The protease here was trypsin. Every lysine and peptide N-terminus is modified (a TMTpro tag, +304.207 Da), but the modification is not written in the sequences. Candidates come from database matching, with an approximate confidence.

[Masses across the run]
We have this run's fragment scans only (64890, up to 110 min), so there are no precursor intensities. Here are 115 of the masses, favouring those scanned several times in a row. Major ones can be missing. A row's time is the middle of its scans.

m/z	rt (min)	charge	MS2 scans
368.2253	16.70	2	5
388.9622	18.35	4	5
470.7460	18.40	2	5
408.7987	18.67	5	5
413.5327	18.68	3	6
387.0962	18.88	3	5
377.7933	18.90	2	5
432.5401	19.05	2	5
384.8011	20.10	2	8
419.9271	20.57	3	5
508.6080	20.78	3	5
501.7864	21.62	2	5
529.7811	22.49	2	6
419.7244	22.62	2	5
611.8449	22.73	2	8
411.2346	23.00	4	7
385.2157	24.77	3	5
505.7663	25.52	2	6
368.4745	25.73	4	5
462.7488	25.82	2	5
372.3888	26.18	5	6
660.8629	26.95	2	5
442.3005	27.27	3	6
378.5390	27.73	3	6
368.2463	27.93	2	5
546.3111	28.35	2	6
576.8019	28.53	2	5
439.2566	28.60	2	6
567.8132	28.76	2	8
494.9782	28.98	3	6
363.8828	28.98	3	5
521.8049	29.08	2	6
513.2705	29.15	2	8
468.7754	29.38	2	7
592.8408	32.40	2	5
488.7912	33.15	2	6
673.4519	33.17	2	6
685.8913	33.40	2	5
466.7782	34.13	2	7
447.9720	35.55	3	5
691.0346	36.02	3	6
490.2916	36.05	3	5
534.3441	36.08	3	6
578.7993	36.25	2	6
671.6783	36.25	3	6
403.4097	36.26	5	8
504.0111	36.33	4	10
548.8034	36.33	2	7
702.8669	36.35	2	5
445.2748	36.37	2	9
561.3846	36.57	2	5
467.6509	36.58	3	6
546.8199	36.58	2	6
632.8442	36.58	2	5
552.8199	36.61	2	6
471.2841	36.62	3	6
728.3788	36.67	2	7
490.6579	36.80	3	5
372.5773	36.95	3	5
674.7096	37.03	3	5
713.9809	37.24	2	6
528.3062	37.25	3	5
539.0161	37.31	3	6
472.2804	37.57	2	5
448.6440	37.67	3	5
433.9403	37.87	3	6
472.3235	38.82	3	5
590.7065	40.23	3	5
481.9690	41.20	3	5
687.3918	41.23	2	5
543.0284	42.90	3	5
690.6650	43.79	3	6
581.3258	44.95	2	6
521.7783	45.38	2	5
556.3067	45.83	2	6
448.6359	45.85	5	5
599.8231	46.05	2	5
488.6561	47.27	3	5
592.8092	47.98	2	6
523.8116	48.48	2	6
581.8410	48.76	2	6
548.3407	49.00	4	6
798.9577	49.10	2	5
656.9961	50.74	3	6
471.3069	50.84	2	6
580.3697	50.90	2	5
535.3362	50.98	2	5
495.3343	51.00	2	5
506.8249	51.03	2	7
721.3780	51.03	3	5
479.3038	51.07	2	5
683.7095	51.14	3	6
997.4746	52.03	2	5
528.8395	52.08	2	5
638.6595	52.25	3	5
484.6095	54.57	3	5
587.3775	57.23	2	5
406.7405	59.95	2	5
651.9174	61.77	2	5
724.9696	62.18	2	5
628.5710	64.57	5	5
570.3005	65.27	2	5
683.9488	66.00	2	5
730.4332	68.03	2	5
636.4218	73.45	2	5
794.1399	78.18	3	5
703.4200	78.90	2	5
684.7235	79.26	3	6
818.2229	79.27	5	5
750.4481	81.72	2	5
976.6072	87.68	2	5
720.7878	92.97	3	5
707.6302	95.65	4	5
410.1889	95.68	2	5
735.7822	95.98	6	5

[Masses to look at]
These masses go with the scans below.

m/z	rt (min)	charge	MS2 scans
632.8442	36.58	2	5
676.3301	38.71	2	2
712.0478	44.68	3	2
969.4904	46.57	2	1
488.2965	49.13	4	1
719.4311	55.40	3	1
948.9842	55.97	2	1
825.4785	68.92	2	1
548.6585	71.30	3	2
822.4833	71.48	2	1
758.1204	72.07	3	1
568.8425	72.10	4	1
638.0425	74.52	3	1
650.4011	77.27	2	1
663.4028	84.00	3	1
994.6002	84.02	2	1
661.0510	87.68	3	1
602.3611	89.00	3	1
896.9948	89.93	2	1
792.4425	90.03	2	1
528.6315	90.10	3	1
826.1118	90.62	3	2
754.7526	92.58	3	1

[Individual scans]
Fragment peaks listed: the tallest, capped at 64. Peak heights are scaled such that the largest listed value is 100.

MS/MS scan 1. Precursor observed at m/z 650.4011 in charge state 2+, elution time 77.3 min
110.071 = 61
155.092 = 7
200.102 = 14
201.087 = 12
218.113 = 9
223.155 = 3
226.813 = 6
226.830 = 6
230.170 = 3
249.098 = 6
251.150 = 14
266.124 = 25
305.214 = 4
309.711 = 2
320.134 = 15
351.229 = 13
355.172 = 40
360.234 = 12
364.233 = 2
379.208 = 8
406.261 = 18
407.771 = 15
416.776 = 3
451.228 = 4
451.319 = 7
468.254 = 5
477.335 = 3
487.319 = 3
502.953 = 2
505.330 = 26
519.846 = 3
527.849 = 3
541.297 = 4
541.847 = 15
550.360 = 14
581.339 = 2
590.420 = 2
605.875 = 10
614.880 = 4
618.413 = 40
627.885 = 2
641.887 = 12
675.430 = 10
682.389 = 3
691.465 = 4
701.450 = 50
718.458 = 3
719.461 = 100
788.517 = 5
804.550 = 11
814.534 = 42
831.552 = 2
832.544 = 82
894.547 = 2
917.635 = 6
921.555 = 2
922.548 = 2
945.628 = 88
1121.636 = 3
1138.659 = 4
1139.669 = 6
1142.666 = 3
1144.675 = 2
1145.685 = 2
Call: TVLTILHQA 0.99
Assignments:
b4 719.461
b6 945.628
b5 832.544
Imm-H 110.071
b4-H2O 701.450
b5-H2O 814.534
b3 618.413
y3 355.172
b2 505.330
internal HQ 266.124
b1 406.261
b7 2+ 541.847
internal LH 251.150
y2-H2O 200.102
y2-NH3 201.087
prec-NH3 2+ 641.887
a5 804.550
b8 2+ 605.875
y2 218.113
internal LHQ 379.208
a6 917.635
y4 468.254
y4-NH3 451.228
a4 691.465
whole tag 305.214
internal LH-CO 223.155
b2-H2O 487.319
y6 682.389
a2 477.335
internal ILH 364.233
y5 581.339
a3 590.420
y8 894.547

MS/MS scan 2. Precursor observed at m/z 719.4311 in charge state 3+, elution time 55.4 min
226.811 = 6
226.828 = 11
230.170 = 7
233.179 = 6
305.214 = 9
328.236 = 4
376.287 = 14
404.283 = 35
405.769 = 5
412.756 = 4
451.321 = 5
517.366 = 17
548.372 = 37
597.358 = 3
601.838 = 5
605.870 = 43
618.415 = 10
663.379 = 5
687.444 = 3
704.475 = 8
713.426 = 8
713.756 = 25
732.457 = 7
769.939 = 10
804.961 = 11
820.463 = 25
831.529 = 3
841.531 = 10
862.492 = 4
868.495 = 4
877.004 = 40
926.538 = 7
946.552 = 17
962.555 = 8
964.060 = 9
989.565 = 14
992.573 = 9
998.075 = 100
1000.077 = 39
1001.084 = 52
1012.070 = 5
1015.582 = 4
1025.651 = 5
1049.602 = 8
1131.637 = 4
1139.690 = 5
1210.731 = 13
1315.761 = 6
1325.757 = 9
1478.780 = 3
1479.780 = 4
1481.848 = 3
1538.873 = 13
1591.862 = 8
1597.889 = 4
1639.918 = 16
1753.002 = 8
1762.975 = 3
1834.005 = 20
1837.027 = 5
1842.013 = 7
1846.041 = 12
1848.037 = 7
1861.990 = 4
Call: VLTGGVDANALHRPK 0.99
Assignments:
y8 2+ 605.870
y14 2+ 877.004
y2 548.372
b1 404.283
y13 2+ 820.463
prec-NH3 3+ 713.756
b2 517.366
b7 946.552
y13 1639.918
a1 376.287
y12 1538.873
y8 1210.731
b13 2+ 804.961
y12 2+ 769.939
y4 841.531
b3 618.415
y9 1325.757
whole tag 305.214
prec-H2O 3+ 713.426
y14 1753.002
y3 704.475
b5 732.457
b11 1315.761
y7 1139.690
y9 2+ 663.379
y1 451.321
y6 1025.651
y14-NH3 2+ 868.495
b9 1131.637
y4-NH3 2+ 412.756
y3-NH3 687.444
b6 831.529
y8-NH3 2+ 597.358
y11 1481.848

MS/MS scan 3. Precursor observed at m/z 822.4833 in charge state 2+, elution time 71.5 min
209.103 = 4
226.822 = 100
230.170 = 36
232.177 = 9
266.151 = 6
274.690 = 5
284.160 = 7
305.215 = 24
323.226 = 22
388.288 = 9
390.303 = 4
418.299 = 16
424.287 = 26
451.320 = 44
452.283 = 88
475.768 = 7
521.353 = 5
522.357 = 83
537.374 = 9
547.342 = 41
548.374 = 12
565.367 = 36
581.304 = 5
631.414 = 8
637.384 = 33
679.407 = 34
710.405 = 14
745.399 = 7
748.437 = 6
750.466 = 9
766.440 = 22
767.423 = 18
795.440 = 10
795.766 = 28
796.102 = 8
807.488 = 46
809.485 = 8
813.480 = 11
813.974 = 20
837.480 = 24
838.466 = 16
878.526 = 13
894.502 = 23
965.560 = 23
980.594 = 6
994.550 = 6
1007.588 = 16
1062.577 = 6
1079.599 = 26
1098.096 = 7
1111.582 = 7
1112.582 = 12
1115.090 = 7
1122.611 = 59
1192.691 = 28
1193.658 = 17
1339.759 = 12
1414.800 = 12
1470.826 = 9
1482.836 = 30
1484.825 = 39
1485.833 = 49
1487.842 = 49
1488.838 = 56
Call: FLNSAGLDAK 0.99
Assignments:
b1 452.283
y2 522.357
b8 1122.611
y5 807.488
y1 451.320
b2 565.367
b3 679.407
y3 637.384
y9 1192.691
a1 424.287
y8 1079.599
b5 837.480
whole tag 305.215
b6 894.502
y7 965.560
b4 766.440
prec-NH3 2+ 813.974
b9 1193.658
b7 1007.588
y6 878.526
prec-H2O 2+ 813.480
a2 537.374
y4 750.466
a5 809.485
y8-NH3 1062.577
b4-H2O 748.437

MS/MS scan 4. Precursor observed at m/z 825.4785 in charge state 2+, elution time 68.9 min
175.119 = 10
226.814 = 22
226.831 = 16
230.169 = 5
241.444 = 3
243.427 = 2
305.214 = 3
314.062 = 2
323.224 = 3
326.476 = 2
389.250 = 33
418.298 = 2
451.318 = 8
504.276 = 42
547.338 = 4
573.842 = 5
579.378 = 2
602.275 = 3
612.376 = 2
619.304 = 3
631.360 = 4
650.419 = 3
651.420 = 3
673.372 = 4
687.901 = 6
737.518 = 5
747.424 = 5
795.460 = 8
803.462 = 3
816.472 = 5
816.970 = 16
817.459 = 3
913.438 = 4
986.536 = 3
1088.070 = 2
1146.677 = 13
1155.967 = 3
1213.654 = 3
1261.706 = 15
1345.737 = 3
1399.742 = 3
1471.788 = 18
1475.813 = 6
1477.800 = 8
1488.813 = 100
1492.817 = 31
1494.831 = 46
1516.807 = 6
Call: KFFDDLTR 0.99
Assignments:
y4 504.276
y3 389.250
prec-NH3 2+ 816.970
b5 1261.706
b4 1146.677
y1 175.119
b6 2+ 687.901
b4 2+ 573.842
prec-H2O 2+ 816.472
b1 737.518
y7 913.438
b5 2+ 631.360
y5-NH3 602.275
whole tag 305.214
y5 619.304

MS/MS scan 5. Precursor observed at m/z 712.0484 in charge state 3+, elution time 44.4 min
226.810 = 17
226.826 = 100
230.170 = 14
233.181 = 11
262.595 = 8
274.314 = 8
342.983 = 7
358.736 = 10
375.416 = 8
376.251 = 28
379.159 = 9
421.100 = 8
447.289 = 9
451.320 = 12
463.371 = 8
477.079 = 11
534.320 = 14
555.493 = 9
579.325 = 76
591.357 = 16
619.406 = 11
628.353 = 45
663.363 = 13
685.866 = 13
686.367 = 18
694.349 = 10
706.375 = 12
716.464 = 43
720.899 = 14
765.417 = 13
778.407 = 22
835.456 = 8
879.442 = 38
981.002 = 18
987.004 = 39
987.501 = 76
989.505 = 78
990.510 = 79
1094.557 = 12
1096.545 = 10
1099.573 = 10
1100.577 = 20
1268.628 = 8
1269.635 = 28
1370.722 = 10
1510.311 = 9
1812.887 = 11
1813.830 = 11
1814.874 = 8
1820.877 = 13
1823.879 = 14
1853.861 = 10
Call: AASTEN(+0.98)EKDLYQR 0.99
Assignments:
y4 579.325
y7 2+ 628.353
b6 879.442
b1 376.251
b9 2+ 778.407
y8 2+ M+1 686.367
b3 534.320
b8 2+ 720.899
y8 2+ 685.866
prec-NH3 3+ 706.375
y5 694.349
y8 1370.722
b2 447.289

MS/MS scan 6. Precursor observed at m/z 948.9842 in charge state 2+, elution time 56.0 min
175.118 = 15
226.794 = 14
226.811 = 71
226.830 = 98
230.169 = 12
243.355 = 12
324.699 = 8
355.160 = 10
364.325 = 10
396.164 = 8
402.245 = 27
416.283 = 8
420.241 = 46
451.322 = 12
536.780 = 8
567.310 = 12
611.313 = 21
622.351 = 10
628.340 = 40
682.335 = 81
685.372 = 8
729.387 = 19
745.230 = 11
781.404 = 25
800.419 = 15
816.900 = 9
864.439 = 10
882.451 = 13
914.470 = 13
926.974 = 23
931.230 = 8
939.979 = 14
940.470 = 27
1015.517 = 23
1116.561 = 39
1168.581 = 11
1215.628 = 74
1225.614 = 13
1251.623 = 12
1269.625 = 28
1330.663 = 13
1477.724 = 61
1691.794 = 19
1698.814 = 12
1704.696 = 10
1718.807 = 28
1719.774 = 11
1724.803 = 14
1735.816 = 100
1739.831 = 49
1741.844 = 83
Call: DFDVTTNATPEQVR 0.99
Assignments:
b3 682.335
y11 1215.628
y13 1477.724
b1 420.241
y5 628.340
y10 1116.561
b9 1269.625
y3 402.245
prec-NH3 2+ 940.470
b4 781.404
y9 1015.517
y5-NH3 611.313
y6 729.387
y7 800.419
y1 175.118
prec-H2O 2+ 939.979
b5 882.451
y12 1330.663
y8 914.470
b9-H2O 1251.623
b2 567.310
b8 1168.581
internal PEQ 355.160
b5-H2O 864.439

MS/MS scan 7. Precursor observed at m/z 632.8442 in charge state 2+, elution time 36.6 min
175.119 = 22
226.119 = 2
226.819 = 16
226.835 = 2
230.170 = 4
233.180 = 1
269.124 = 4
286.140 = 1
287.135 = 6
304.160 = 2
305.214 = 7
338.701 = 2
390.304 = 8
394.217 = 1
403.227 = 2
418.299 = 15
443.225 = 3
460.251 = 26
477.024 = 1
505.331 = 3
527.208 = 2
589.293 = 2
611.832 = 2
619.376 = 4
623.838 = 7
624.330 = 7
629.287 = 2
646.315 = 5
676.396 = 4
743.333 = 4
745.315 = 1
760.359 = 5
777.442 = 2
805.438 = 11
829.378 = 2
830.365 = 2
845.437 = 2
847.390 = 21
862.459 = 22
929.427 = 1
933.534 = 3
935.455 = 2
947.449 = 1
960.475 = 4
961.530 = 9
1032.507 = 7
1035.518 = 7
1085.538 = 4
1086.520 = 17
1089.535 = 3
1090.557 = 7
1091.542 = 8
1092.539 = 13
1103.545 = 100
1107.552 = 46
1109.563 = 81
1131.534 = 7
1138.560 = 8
Call: ISNGEGVER 0.99
Assignments:
y4 460.251
b6 862.459
y1 175.119
y8 847.390
b1 418.299
b5 805.438
b7 961.530
a1 390.304
prec-NH3 2+ 624.330
prec-H2O 2+ 623.838
whole tag 305.214
y2-NH3 287.135
y6 646.315
y7 760.359
b4 676.396
y7-NH3 743.333
b3 619.376
a7 933.534
b2 505.331
y4-NH3 443.225
a5 777.442
y8-H2O 829.378
y5 589.293
y6-NH3 629.287
b6-NH3 845.437
y8-NH3 830.365
y3 403.227
y2 304.160
internal EGV 286.140

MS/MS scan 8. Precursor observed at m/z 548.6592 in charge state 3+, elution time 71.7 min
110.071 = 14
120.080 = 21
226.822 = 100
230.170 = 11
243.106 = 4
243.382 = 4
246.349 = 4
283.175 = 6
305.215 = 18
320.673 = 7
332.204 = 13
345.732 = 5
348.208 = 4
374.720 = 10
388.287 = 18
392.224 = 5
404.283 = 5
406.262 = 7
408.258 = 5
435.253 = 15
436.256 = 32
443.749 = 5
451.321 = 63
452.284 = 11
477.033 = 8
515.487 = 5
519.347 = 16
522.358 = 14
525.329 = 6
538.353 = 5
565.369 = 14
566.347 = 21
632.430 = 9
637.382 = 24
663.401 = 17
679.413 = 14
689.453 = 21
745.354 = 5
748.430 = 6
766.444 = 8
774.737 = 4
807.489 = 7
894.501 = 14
Same neutral mass as scan 3, at another charge and at about the same time. Recurring here: that scan's b2, b3, b4, b6, y1, y2, y3 and y5.
Call: FLNSAGLDAK 0.99
Assignments:
y1 451.321
y3 637.382
Imm-F 120.080
whole tag 305.215
b3 679.413
b6 894.501
b2 565.369
y2 522.358
b1 452.284
b4 766.444
y5 807.489
b4-H2O 748.430

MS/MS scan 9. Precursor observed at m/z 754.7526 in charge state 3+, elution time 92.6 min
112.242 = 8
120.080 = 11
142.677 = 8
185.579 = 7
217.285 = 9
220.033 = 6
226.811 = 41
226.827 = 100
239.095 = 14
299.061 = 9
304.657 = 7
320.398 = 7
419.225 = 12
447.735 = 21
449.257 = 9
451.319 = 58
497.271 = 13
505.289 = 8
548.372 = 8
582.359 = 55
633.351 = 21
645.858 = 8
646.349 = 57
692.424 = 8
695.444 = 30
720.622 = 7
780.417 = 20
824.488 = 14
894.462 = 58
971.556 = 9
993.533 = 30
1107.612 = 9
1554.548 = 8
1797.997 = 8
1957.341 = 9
Call: AEAGFGGVLNAFELMK 0.99
Assignments:
y1 451.319
b7 894.462
y2 582.359
b8 993.533
y3 695.444
b4 633.351
b5 780.417
y4 824.488
Imm-F 120.080
y5 971.556
b2 505.289

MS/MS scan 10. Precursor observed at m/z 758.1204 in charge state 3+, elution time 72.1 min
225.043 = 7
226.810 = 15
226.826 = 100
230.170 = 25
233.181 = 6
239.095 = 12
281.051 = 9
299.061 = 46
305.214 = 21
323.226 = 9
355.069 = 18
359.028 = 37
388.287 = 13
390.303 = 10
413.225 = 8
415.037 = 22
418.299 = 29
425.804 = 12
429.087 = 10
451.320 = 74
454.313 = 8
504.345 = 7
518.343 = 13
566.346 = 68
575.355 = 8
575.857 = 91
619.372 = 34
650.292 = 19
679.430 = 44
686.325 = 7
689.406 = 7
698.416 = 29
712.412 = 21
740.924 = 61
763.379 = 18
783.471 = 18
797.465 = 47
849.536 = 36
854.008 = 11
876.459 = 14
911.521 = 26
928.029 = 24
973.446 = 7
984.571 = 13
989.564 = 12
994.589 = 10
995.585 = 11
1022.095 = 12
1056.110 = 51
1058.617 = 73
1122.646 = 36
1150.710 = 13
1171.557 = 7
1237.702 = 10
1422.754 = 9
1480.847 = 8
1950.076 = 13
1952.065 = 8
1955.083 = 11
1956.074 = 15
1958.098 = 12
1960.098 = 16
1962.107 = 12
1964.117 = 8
Call: IKGQDSWGLIDK 0.99
Assignments:
b5 2+ 575.857
y1 451.320
y2 566.346
b8 2+ 740.924
b9 2+ 797.465
y3 679.430
y7 1122.646
y5 849.536
b6 2+ 619.372
b1 418.299
b11 2+ 911.521
y11 2+ 928.029
whole tag 305.214
b7 2+ 712.412
b4 2+ 518.343
b5 1150.710
b2 2+ 425.804
b10 2+ 854.008
a1 390.303
y10 1422.754
b3 2+ 454.313
b8 1480.847

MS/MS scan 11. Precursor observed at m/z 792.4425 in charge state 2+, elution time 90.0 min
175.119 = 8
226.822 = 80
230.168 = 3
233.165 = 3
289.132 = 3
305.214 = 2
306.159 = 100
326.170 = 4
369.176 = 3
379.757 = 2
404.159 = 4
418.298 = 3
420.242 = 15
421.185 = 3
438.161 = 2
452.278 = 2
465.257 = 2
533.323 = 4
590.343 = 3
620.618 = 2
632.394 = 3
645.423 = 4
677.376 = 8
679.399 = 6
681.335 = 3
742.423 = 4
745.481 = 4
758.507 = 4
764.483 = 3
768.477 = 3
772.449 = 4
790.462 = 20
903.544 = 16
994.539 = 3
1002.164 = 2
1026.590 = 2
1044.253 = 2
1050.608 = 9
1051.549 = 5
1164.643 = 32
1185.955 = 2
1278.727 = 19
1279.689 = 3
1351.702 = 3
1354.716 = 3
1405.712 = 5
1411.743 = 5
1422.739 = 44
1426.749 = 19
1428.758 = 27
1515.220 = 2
Call: DLGSLIFIDMR 0.99
Assignments:
y2 306.159
y10 1164.643
b5 790.462
b9 1278.727
b6 903.544
b1 420.242
b7 1050.608
y1 175.119
b4 677.376
y9 1051.549
b5-H2O 772.449
b2 533.323
y3-NH3 404.159
y2-NH3 289.132
y5 681.335
b3 590.343
y3 421.185
y8 994.539
whole tag 305.214

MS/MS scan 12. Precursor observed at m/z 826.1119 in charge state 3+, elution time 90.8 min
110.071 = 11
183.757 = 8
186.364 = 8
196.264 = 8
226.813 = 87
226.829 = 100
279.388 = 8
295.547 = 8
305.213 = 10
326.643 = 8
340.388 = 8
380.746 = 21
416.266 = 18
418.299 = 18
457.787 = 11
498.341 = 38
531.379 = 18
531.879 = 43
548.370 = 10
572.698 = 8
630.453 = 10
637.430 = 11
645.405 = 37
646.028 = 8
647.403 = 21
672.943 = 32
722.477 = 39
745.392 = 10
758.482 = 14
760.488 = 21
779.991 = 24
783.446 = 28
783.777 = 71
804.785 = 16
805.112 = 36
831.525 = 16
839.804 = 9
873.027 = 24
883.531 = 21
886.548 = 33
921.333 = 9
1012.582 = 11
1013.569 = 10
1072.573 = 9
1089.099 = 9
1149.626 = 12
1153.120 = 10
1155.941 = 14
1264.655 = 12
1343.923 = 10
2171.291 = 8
Call: LGTALAM(+15.99)AVDHEINM(+15.99)VSLVR 0.60
Assignments:
b5 760.488
b4 647.403
y8-CH4SO 883.531
b1 418.299
b6 831.525
prec-CH4SO 3+ 804.785
y9-CH4SO 1012.582
Imm-H 110.071
whole tag 305.213
a3 548.370
Further peaks fit a co-eluting peptide: LIVKPNAVNGELSEDDIQLFPLLR [z=4] - y4 498.341, b2 531.379, b3 630.453, y5 645.405, y7 886.548

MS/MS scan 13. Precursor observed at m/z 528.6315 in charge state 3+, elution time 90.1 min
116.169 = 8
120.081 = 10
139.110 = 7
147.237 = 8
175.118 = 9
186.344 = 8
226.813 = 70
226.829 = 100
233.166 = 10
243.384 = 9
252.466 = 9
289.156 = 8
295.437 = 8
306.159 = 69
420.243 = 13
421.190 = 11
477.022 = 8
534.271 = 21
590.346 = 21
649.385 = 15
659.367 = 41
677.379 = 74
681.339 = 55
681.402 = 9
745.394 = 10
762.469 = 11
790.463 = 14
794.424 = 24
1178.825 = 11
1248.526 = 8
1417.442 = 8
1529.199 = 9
The same neutral mass as scan 11, in a different charge state and at about the same time. Shared peaks include scan 11's b1, b3, b4, b5, y1, y2, y3 and y5.
Call: DLGSLIFIDMR 0.99
Assignments:
b4 677.379
y2 306.159
y5 681.339
b4-H2O 659.367
y6 794.424
b3 590.346
y4 534.271
a4 649.385
b5 790.463
b1 420.243
a5 762.469
y3 421.190
Imm-F 120.081
y1 175.118

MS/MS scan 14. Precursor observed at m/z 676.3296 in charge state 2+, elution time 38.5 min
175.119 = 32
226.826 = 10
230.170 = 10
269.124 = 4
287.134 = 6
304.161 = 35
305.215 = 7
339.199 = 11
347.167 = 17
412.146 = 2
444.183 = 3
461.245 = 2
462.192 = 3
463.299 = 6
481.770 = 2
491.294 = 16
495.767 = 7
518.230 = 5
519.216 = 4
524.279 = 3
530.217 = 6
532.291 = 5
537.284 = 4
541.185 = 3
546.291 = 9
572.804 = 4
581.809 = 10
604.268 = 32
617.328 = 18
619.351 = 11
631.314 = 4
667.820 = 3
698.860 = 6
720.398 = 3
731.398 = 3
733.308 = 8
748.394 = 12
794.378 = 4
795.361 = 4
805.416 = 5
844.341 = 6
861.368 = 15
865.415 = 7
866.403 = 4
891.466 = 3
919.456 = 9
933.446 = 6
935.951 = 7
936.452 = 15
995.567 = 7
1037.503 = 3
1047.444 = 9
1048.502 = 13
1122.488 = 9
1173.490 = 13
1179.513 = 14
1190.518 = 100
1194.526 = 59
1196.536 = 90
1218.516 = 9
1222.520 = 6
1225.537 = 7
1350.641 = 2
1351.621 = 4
Call: WQEGNEER 0.99
Assignments:
y2 304.161
y5 604.268
y1 175.119
b1 491.294
y7 861.368
b6 1048.502
b3 748.394
b2 619.351
b5 919.456
y6 733.308
whole tag 305.215
y2-NH3 287.134
a1 463.299
y4-NH3 530.217
y7-NH3 844.341
b4 805.416
prec-NH3 2+ 667.820
a5 891.466
a3 720.398
Further peaks fit a co-eluting peptide: RTDAQNTAAYIGNGDR [z=3] - y3 347.167, y5 518.230, y6 631.314, y7 794.378, y8 865.415, y9 936.452, y10 1037.503, y13 1350.641

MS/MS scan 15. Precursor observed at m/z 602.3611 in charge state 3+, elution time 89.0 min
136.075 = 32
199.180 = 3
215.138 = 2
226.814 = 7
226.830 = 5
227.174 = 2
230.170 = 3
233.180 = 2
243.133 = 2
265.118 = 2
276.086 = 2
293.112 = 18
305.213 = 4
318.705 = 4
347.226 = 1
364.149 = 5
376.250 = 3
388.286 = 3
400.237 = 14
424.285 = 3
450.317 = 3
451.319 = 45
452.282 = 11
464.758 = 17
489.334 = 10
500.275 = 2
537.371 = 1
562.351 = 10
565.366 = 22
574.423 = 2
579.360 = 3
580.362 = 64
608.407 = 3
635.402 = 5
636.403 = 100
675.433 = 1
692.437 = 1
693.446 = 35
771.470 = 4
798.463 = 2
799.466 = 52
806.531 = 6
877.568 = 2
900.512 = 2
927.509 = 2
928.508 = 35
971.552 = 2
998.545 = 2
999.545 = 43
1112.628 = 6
Call: FLAYEALLEK 0.99
Assignments:
b3 636.403
y2 580.362
b4 799.466
y1 451.319
b6 999.545
b5 928.508
y3 693.446
Imm-Y 136.075
b2 565.366
internal YE 293.112
b1 452.282
y2-H2O 562.351
b7 1112.628
y4 806.531
internal AYE 364.149
whole tag 305.213
a4 771.470
internal LL-CO 199.180
a3 608.407
a1 424.285
internal LE-CO 215.138
y5 877.568
internal LL 227.174
a5 900.512
a6 971.552
internal YE-CO 265.118
internal LE 243.133
a2 537.371
y3 2+ 347.226
y3-H2O 675.433

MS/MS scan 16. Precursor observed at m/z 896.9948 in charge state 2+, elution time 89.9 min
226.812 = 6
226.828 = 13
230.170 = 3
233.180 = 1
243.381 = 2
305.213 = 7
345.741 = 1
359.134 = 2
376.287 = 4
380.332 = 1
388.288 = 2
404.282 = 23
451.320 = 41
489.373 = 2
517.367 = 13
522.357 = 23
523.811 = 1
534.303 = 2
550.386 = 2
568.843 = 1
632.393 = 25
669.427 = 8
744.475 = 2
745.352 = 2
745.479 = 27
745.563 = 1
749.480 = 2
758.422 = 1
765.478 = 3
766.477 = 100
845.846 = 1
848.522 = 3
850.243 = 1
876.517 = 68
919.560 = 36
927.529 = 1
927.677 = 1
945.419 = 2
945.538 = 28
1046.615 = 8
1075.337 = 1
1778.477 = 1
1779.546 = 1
Call: not identified

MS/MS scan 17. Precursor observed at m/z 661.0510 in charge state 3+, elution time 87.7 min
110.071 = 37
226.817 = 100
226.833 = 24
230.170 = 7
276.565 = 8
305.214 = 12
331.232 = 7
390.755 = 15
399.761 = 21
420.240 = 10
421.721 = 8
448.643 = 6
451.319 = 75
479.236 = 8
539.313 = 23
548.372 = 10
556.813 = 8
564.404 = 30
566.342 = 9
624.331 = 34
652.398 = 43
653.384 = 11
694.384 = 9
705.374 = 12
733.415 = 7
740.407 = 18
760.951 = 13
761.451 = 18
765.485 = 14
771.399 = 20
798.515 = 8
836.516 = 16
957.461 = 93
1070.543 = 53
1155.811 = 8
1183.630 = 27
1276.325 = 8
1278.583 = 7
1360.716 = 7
Call: DGFFADLIHPLK 0.99
Assignments:
b6 957.461
y1 451.319
b7 1070.543
Imm-H 110.071
b3 624.331
y2 564.404
b8 1183.630
y4 2+ 399.761
b4 771.399
whole tag 305.214
b1 420.240
y4 798.515
y3 2+ 331.232
Further peaks fit a co-eluting peptide: AYILAPVGLNVGDTVISSDK [z=4] - b2 539.313, y2 566.342, b3 652.398, y4 740.407, b4 765.485, b5 836.516

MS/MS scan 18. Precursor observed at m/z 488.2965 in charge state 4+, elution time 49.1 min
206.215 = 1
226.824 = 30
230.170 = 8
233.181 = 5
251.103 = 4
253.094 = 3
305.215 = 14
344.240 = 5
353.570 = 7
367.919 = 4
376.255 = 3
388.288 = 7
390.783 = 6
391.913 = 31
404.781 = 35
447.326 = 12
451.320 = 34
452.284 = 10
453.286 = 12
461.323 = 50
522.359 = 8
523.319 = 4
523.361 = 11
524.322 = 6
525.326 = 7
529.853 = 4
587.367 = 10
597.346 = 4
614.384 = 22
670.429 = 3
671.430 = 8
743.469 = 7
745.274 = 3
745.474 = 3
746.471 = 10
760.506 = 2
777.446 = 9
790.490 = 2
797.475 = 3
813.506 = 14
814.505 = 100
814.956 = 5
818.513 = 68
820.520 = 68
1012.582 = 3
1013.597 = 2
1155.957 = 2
Call: AKLHDYYK 0.99
Assignments:
b3 2+ 461.323
b2 2+ 404.781
y1 451.320
b5 3+ 391.913
y2 614.384
whole tag 305.215
b5 2+ 587.367
y3 777.446
b4 3+ 353.570
b4 2+ 529.853
b1 376.255

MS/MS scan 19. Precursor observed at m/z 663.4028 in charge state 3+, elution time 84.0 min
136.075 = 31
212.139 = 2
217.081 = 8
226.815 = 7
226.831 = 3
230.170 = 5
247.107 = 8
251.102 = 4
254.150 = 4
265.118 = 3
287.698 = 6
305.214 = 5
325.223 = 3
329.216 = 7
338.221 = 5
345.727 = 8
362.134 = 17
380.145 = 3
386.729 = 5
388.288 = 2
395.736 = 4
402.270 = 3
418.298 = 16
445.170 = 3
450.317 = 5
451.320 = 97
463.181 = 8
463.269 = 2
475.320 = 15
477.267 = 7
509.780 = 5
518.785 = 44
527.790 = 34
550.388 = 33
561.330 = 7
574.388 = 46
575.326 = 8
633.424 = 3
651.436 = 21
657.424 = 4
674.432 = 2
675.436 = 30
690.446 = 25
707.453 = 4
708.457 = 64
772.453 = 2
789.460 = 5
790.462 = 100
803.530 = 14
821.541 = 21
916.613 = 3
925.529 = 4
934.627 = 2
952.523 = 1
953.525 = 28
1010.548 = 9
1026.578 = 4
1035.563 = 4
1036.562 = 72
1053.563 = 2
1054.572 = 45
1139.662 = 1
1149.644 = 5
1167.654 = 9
Call: IGVTDYTILGTVK 0.99
Assignments:
b5 790.462
y1 451.320
b7-H2O 1036.562
y4 708.457
b3 574.388
b7 1054.572
y2 550.388
Imm-Y 136.075
b4 675.436
b6 953.525
y4-H2O 690.446
y3 651.436
y5 821.541
internal TDY-H2O 362.134
b1 418.298
b2 475.320
y5-H2O 803.530
b8 1167.654
internal YT-H2O 247.107
y4-H2O 2+ 345.727
internal TD 217.081
b8-H2O 1149.644
whole tag 305.214
b4-H2O 657.424
a7 1026.578
a6 925.529
y5-H2O 2+ 402.270
y3-H2O 633.424
internal YT 265.118
internal TDY 380.145
y6-H2O 916.613
b5-H2O 772.453
y6 934.627
a8 1139.662

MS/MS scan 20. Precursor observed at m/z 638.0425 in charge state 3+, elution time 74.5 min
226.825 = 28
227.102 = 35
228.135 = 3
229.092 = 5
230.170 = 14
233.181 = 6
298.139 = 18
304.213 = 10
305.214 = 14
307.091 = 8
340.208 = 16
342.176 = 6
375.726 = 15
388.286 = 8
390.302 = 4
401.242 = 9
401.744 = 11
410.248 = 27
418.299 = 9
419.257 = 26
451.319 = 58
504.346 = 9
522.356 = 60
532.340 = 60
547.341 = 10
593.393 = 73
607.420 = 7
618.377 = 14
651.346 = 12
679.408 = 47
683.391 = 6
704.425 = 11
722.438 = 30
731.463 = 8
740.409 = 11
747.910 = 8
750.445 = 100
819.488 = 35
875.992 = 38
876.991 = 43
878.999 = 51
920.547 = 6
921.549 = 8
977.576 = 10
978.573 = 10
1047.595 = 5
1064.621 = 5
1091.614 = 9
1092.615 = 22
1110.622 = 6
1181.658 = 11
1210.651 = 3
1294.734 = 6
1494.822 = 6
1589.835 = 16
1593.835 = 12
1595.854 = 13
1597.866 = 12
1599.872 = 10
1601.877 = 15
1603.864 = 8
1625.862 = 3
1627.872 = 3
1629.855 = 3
Call: LEALASFGPDRK 0.99
Assignments:
y1 451.319
y4 819.488
y3 722.438
y4 2+ 410.248
y7-H2O 1092.615
whole tag 305.214
b3 618.377
y4-NH3 2+ 401.744
y3-H2O 704.425
y8 1181.658
b2 547.341
y2 2+ 304.213
y4-H2O 2+ 401.242
b1 418.299
b4 731.463
y11 2+ 747.910
y2 607.420
y10 2+ 683.391
y7 1110.622
y11 1494.822
y9 1294.734
a1 390.302
Further peaks fit a co-eluting peptide: NIFAIGGNPEAAK [z=3] - y2 522.356, b2 532.340, y3 593.393, b3 679.408, b4 750.445, b6 920.547, b7 977.576, b8 1091.614

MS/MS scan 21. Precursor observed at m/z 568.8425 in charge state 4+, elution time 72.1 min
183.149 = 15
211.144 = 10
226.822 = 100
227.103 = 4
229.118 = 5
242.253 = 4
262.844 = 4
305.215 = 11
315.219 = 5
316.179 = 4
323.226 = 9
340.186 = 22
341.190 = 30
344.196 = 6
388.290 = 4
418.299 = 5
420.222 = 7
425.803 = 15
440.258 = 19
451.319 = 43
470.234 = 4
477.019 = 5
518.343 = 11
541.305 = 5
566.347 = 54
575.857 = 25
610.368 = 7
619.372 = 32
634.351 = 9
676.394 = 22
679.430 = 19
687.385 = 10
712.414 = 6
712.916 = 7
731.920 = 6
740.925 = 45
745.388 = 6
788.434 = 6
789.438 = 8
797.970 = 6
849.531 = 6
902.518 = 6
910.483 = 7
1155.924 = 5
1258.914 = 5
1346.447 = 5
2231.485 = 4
Same neutral mass as scan 10, at another charge and at about the same time. Shared peaks include that scan's b5 2+, b6 2+, b7 2+, b8 2+, y1, y2, y3 and y5.
Call: IKGQDSWGLIDK 0.99
Assignments:
y2 566.347
b8 2+ 740.925
y1 451.319
b6 2+ 619.372
b5 2+ 575.857
y3 679.430
b2 2+ 425.803
whole tag 305.215
b4 2+ 518.343
b6-H2O 2+ 610.368
b7 2+ M+1 712.916
b7 2+ 712.414
b8-H2O 2+ 731.920
b11-H2O 2+ 902.518
y5 849.531
internal ID 229.118
b1 418.299

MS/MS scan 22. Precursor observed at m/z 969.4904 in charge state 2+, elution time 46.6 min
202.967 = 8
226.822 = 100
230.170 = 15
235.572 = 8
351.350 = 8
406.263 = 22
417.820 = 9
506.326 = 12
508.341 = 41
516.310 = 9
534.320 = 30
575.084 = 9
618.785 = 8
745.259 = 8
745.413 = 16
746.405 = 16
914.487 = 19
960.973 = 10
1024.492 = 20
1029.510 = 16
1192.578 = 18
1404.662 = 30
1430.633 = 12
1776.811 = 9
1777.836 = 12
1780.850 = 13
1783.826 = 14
Call: TQPDYDYQDGK 0.99
Assignments:
y2 508.341
b2 534.320
y9 1404.662
b1 406.263
b6 1024.492
y5 914.487
y7 1192.578
y6 1029.510
b4 746.405
b9 1430.633
a2 506.326
prec-NH3 2+ 960.973
b2-H2O 516.310

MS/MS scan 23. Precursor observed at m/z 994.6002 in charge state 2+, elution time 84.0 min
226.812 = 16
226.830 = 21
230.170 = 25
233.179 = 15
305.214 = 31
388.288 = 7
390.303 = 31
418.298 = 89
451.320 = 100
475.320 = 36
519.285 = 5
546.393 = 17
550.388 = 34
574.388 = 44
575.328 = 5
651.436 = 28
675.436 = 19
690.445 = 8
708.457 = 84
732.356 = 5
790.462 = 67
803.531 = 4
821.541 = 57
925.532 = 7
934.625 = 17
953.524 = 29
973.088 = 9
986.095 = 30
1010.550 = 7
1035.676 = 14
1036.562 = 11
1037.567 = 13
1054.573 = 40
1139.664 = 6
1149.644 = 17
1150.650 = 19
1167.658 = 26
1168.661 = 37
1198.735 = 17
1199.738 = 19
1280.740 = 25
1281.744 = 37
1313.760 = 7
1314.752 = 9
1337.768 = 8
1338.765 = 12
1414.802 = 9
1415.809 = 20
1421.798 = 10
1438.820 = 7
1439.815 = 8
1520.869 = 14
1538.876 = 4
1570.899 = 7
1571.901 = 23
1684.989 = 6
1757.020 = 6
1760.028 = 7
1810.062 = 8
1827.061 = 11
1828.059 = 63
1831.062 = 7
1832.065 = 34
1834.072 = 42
The same neutral mass as scan 19, at another charge and at about the same time. Recurring here: that scan's b7, b8, y1, y2, y3, y4, y5 and y6.
Call: IGVTDYTILGTVK 0.99
Assignments:
y1 451.320
b1 418.298
y4 708.457
b5 790.462
y5 821.541
b3 574.388
b7 1054.573
b9 M+1 1281.744
b8 M+1 1168.661
b2 475.320
y2 550.388
a1 390.303
whole tag 305.214
prec-NH3 2+ 986.095
b6 953.524
y3 651.436
b8 1167.658
b9 1280.740
b8-H2O M+1 1150.650
b4 675.436
y8 M+1 1199.738
a3 546.393
y8 1198.735
b8-H2O 1149.644
y6 934.625
y7 1035.676
b7-H2O M+1 1037.567
b10 M+1 1338.765
b7-H2O 1036.562
y10 1414.802
b11 M+1 1439.815
b10 1337.768
y4-H2O 690.445
a6 925.532
y12 1570.899
y9 1313.760
b11 1438.820
a8 1139.664
y5-H2O 803.531

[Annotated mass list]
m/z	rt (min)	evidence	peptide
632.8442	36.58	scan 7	ISNGEGVER
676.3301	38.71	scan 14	WQEGNEER
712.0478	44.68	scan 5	AASTEN(+0.98)EKDLYQR
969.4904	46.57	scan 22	TQPDYDYQDGK
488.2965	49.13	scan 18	AKLHDYYK
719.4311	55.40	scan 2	VLTGGVDANALHRPK
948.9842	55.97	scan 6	DFDVTTNATPEQVR
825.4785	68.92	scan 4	KFFDDLTR
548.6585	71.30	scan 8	FLNSAGLDAK
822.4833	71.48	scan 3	FLNSAGLDAK
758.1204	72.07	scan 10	IKGQDSWGLIDK
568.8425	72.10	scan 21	IKGQDSWGLIDK
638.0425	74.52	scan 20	LEALASFGPDRK
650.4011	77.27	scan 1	TVLTILHQA
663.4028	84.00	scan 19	IGVTDYTILGTVK
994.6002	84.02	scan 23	IGVTDYTILGTVK
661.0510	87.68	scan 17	DGFFADLIHPLK
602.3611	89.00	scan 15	FLAYEALLEK
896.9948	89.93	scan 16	no label
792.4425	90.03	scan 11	DLGSLIFIDMR
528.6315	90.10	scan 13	DLGSLIFIDMR
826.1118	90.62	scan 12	LGTALAM(+15.99)AVDHEINM(+15.99)VSLVR (uncertain)
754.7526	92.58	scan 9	AEAGFGGVLNAFELMK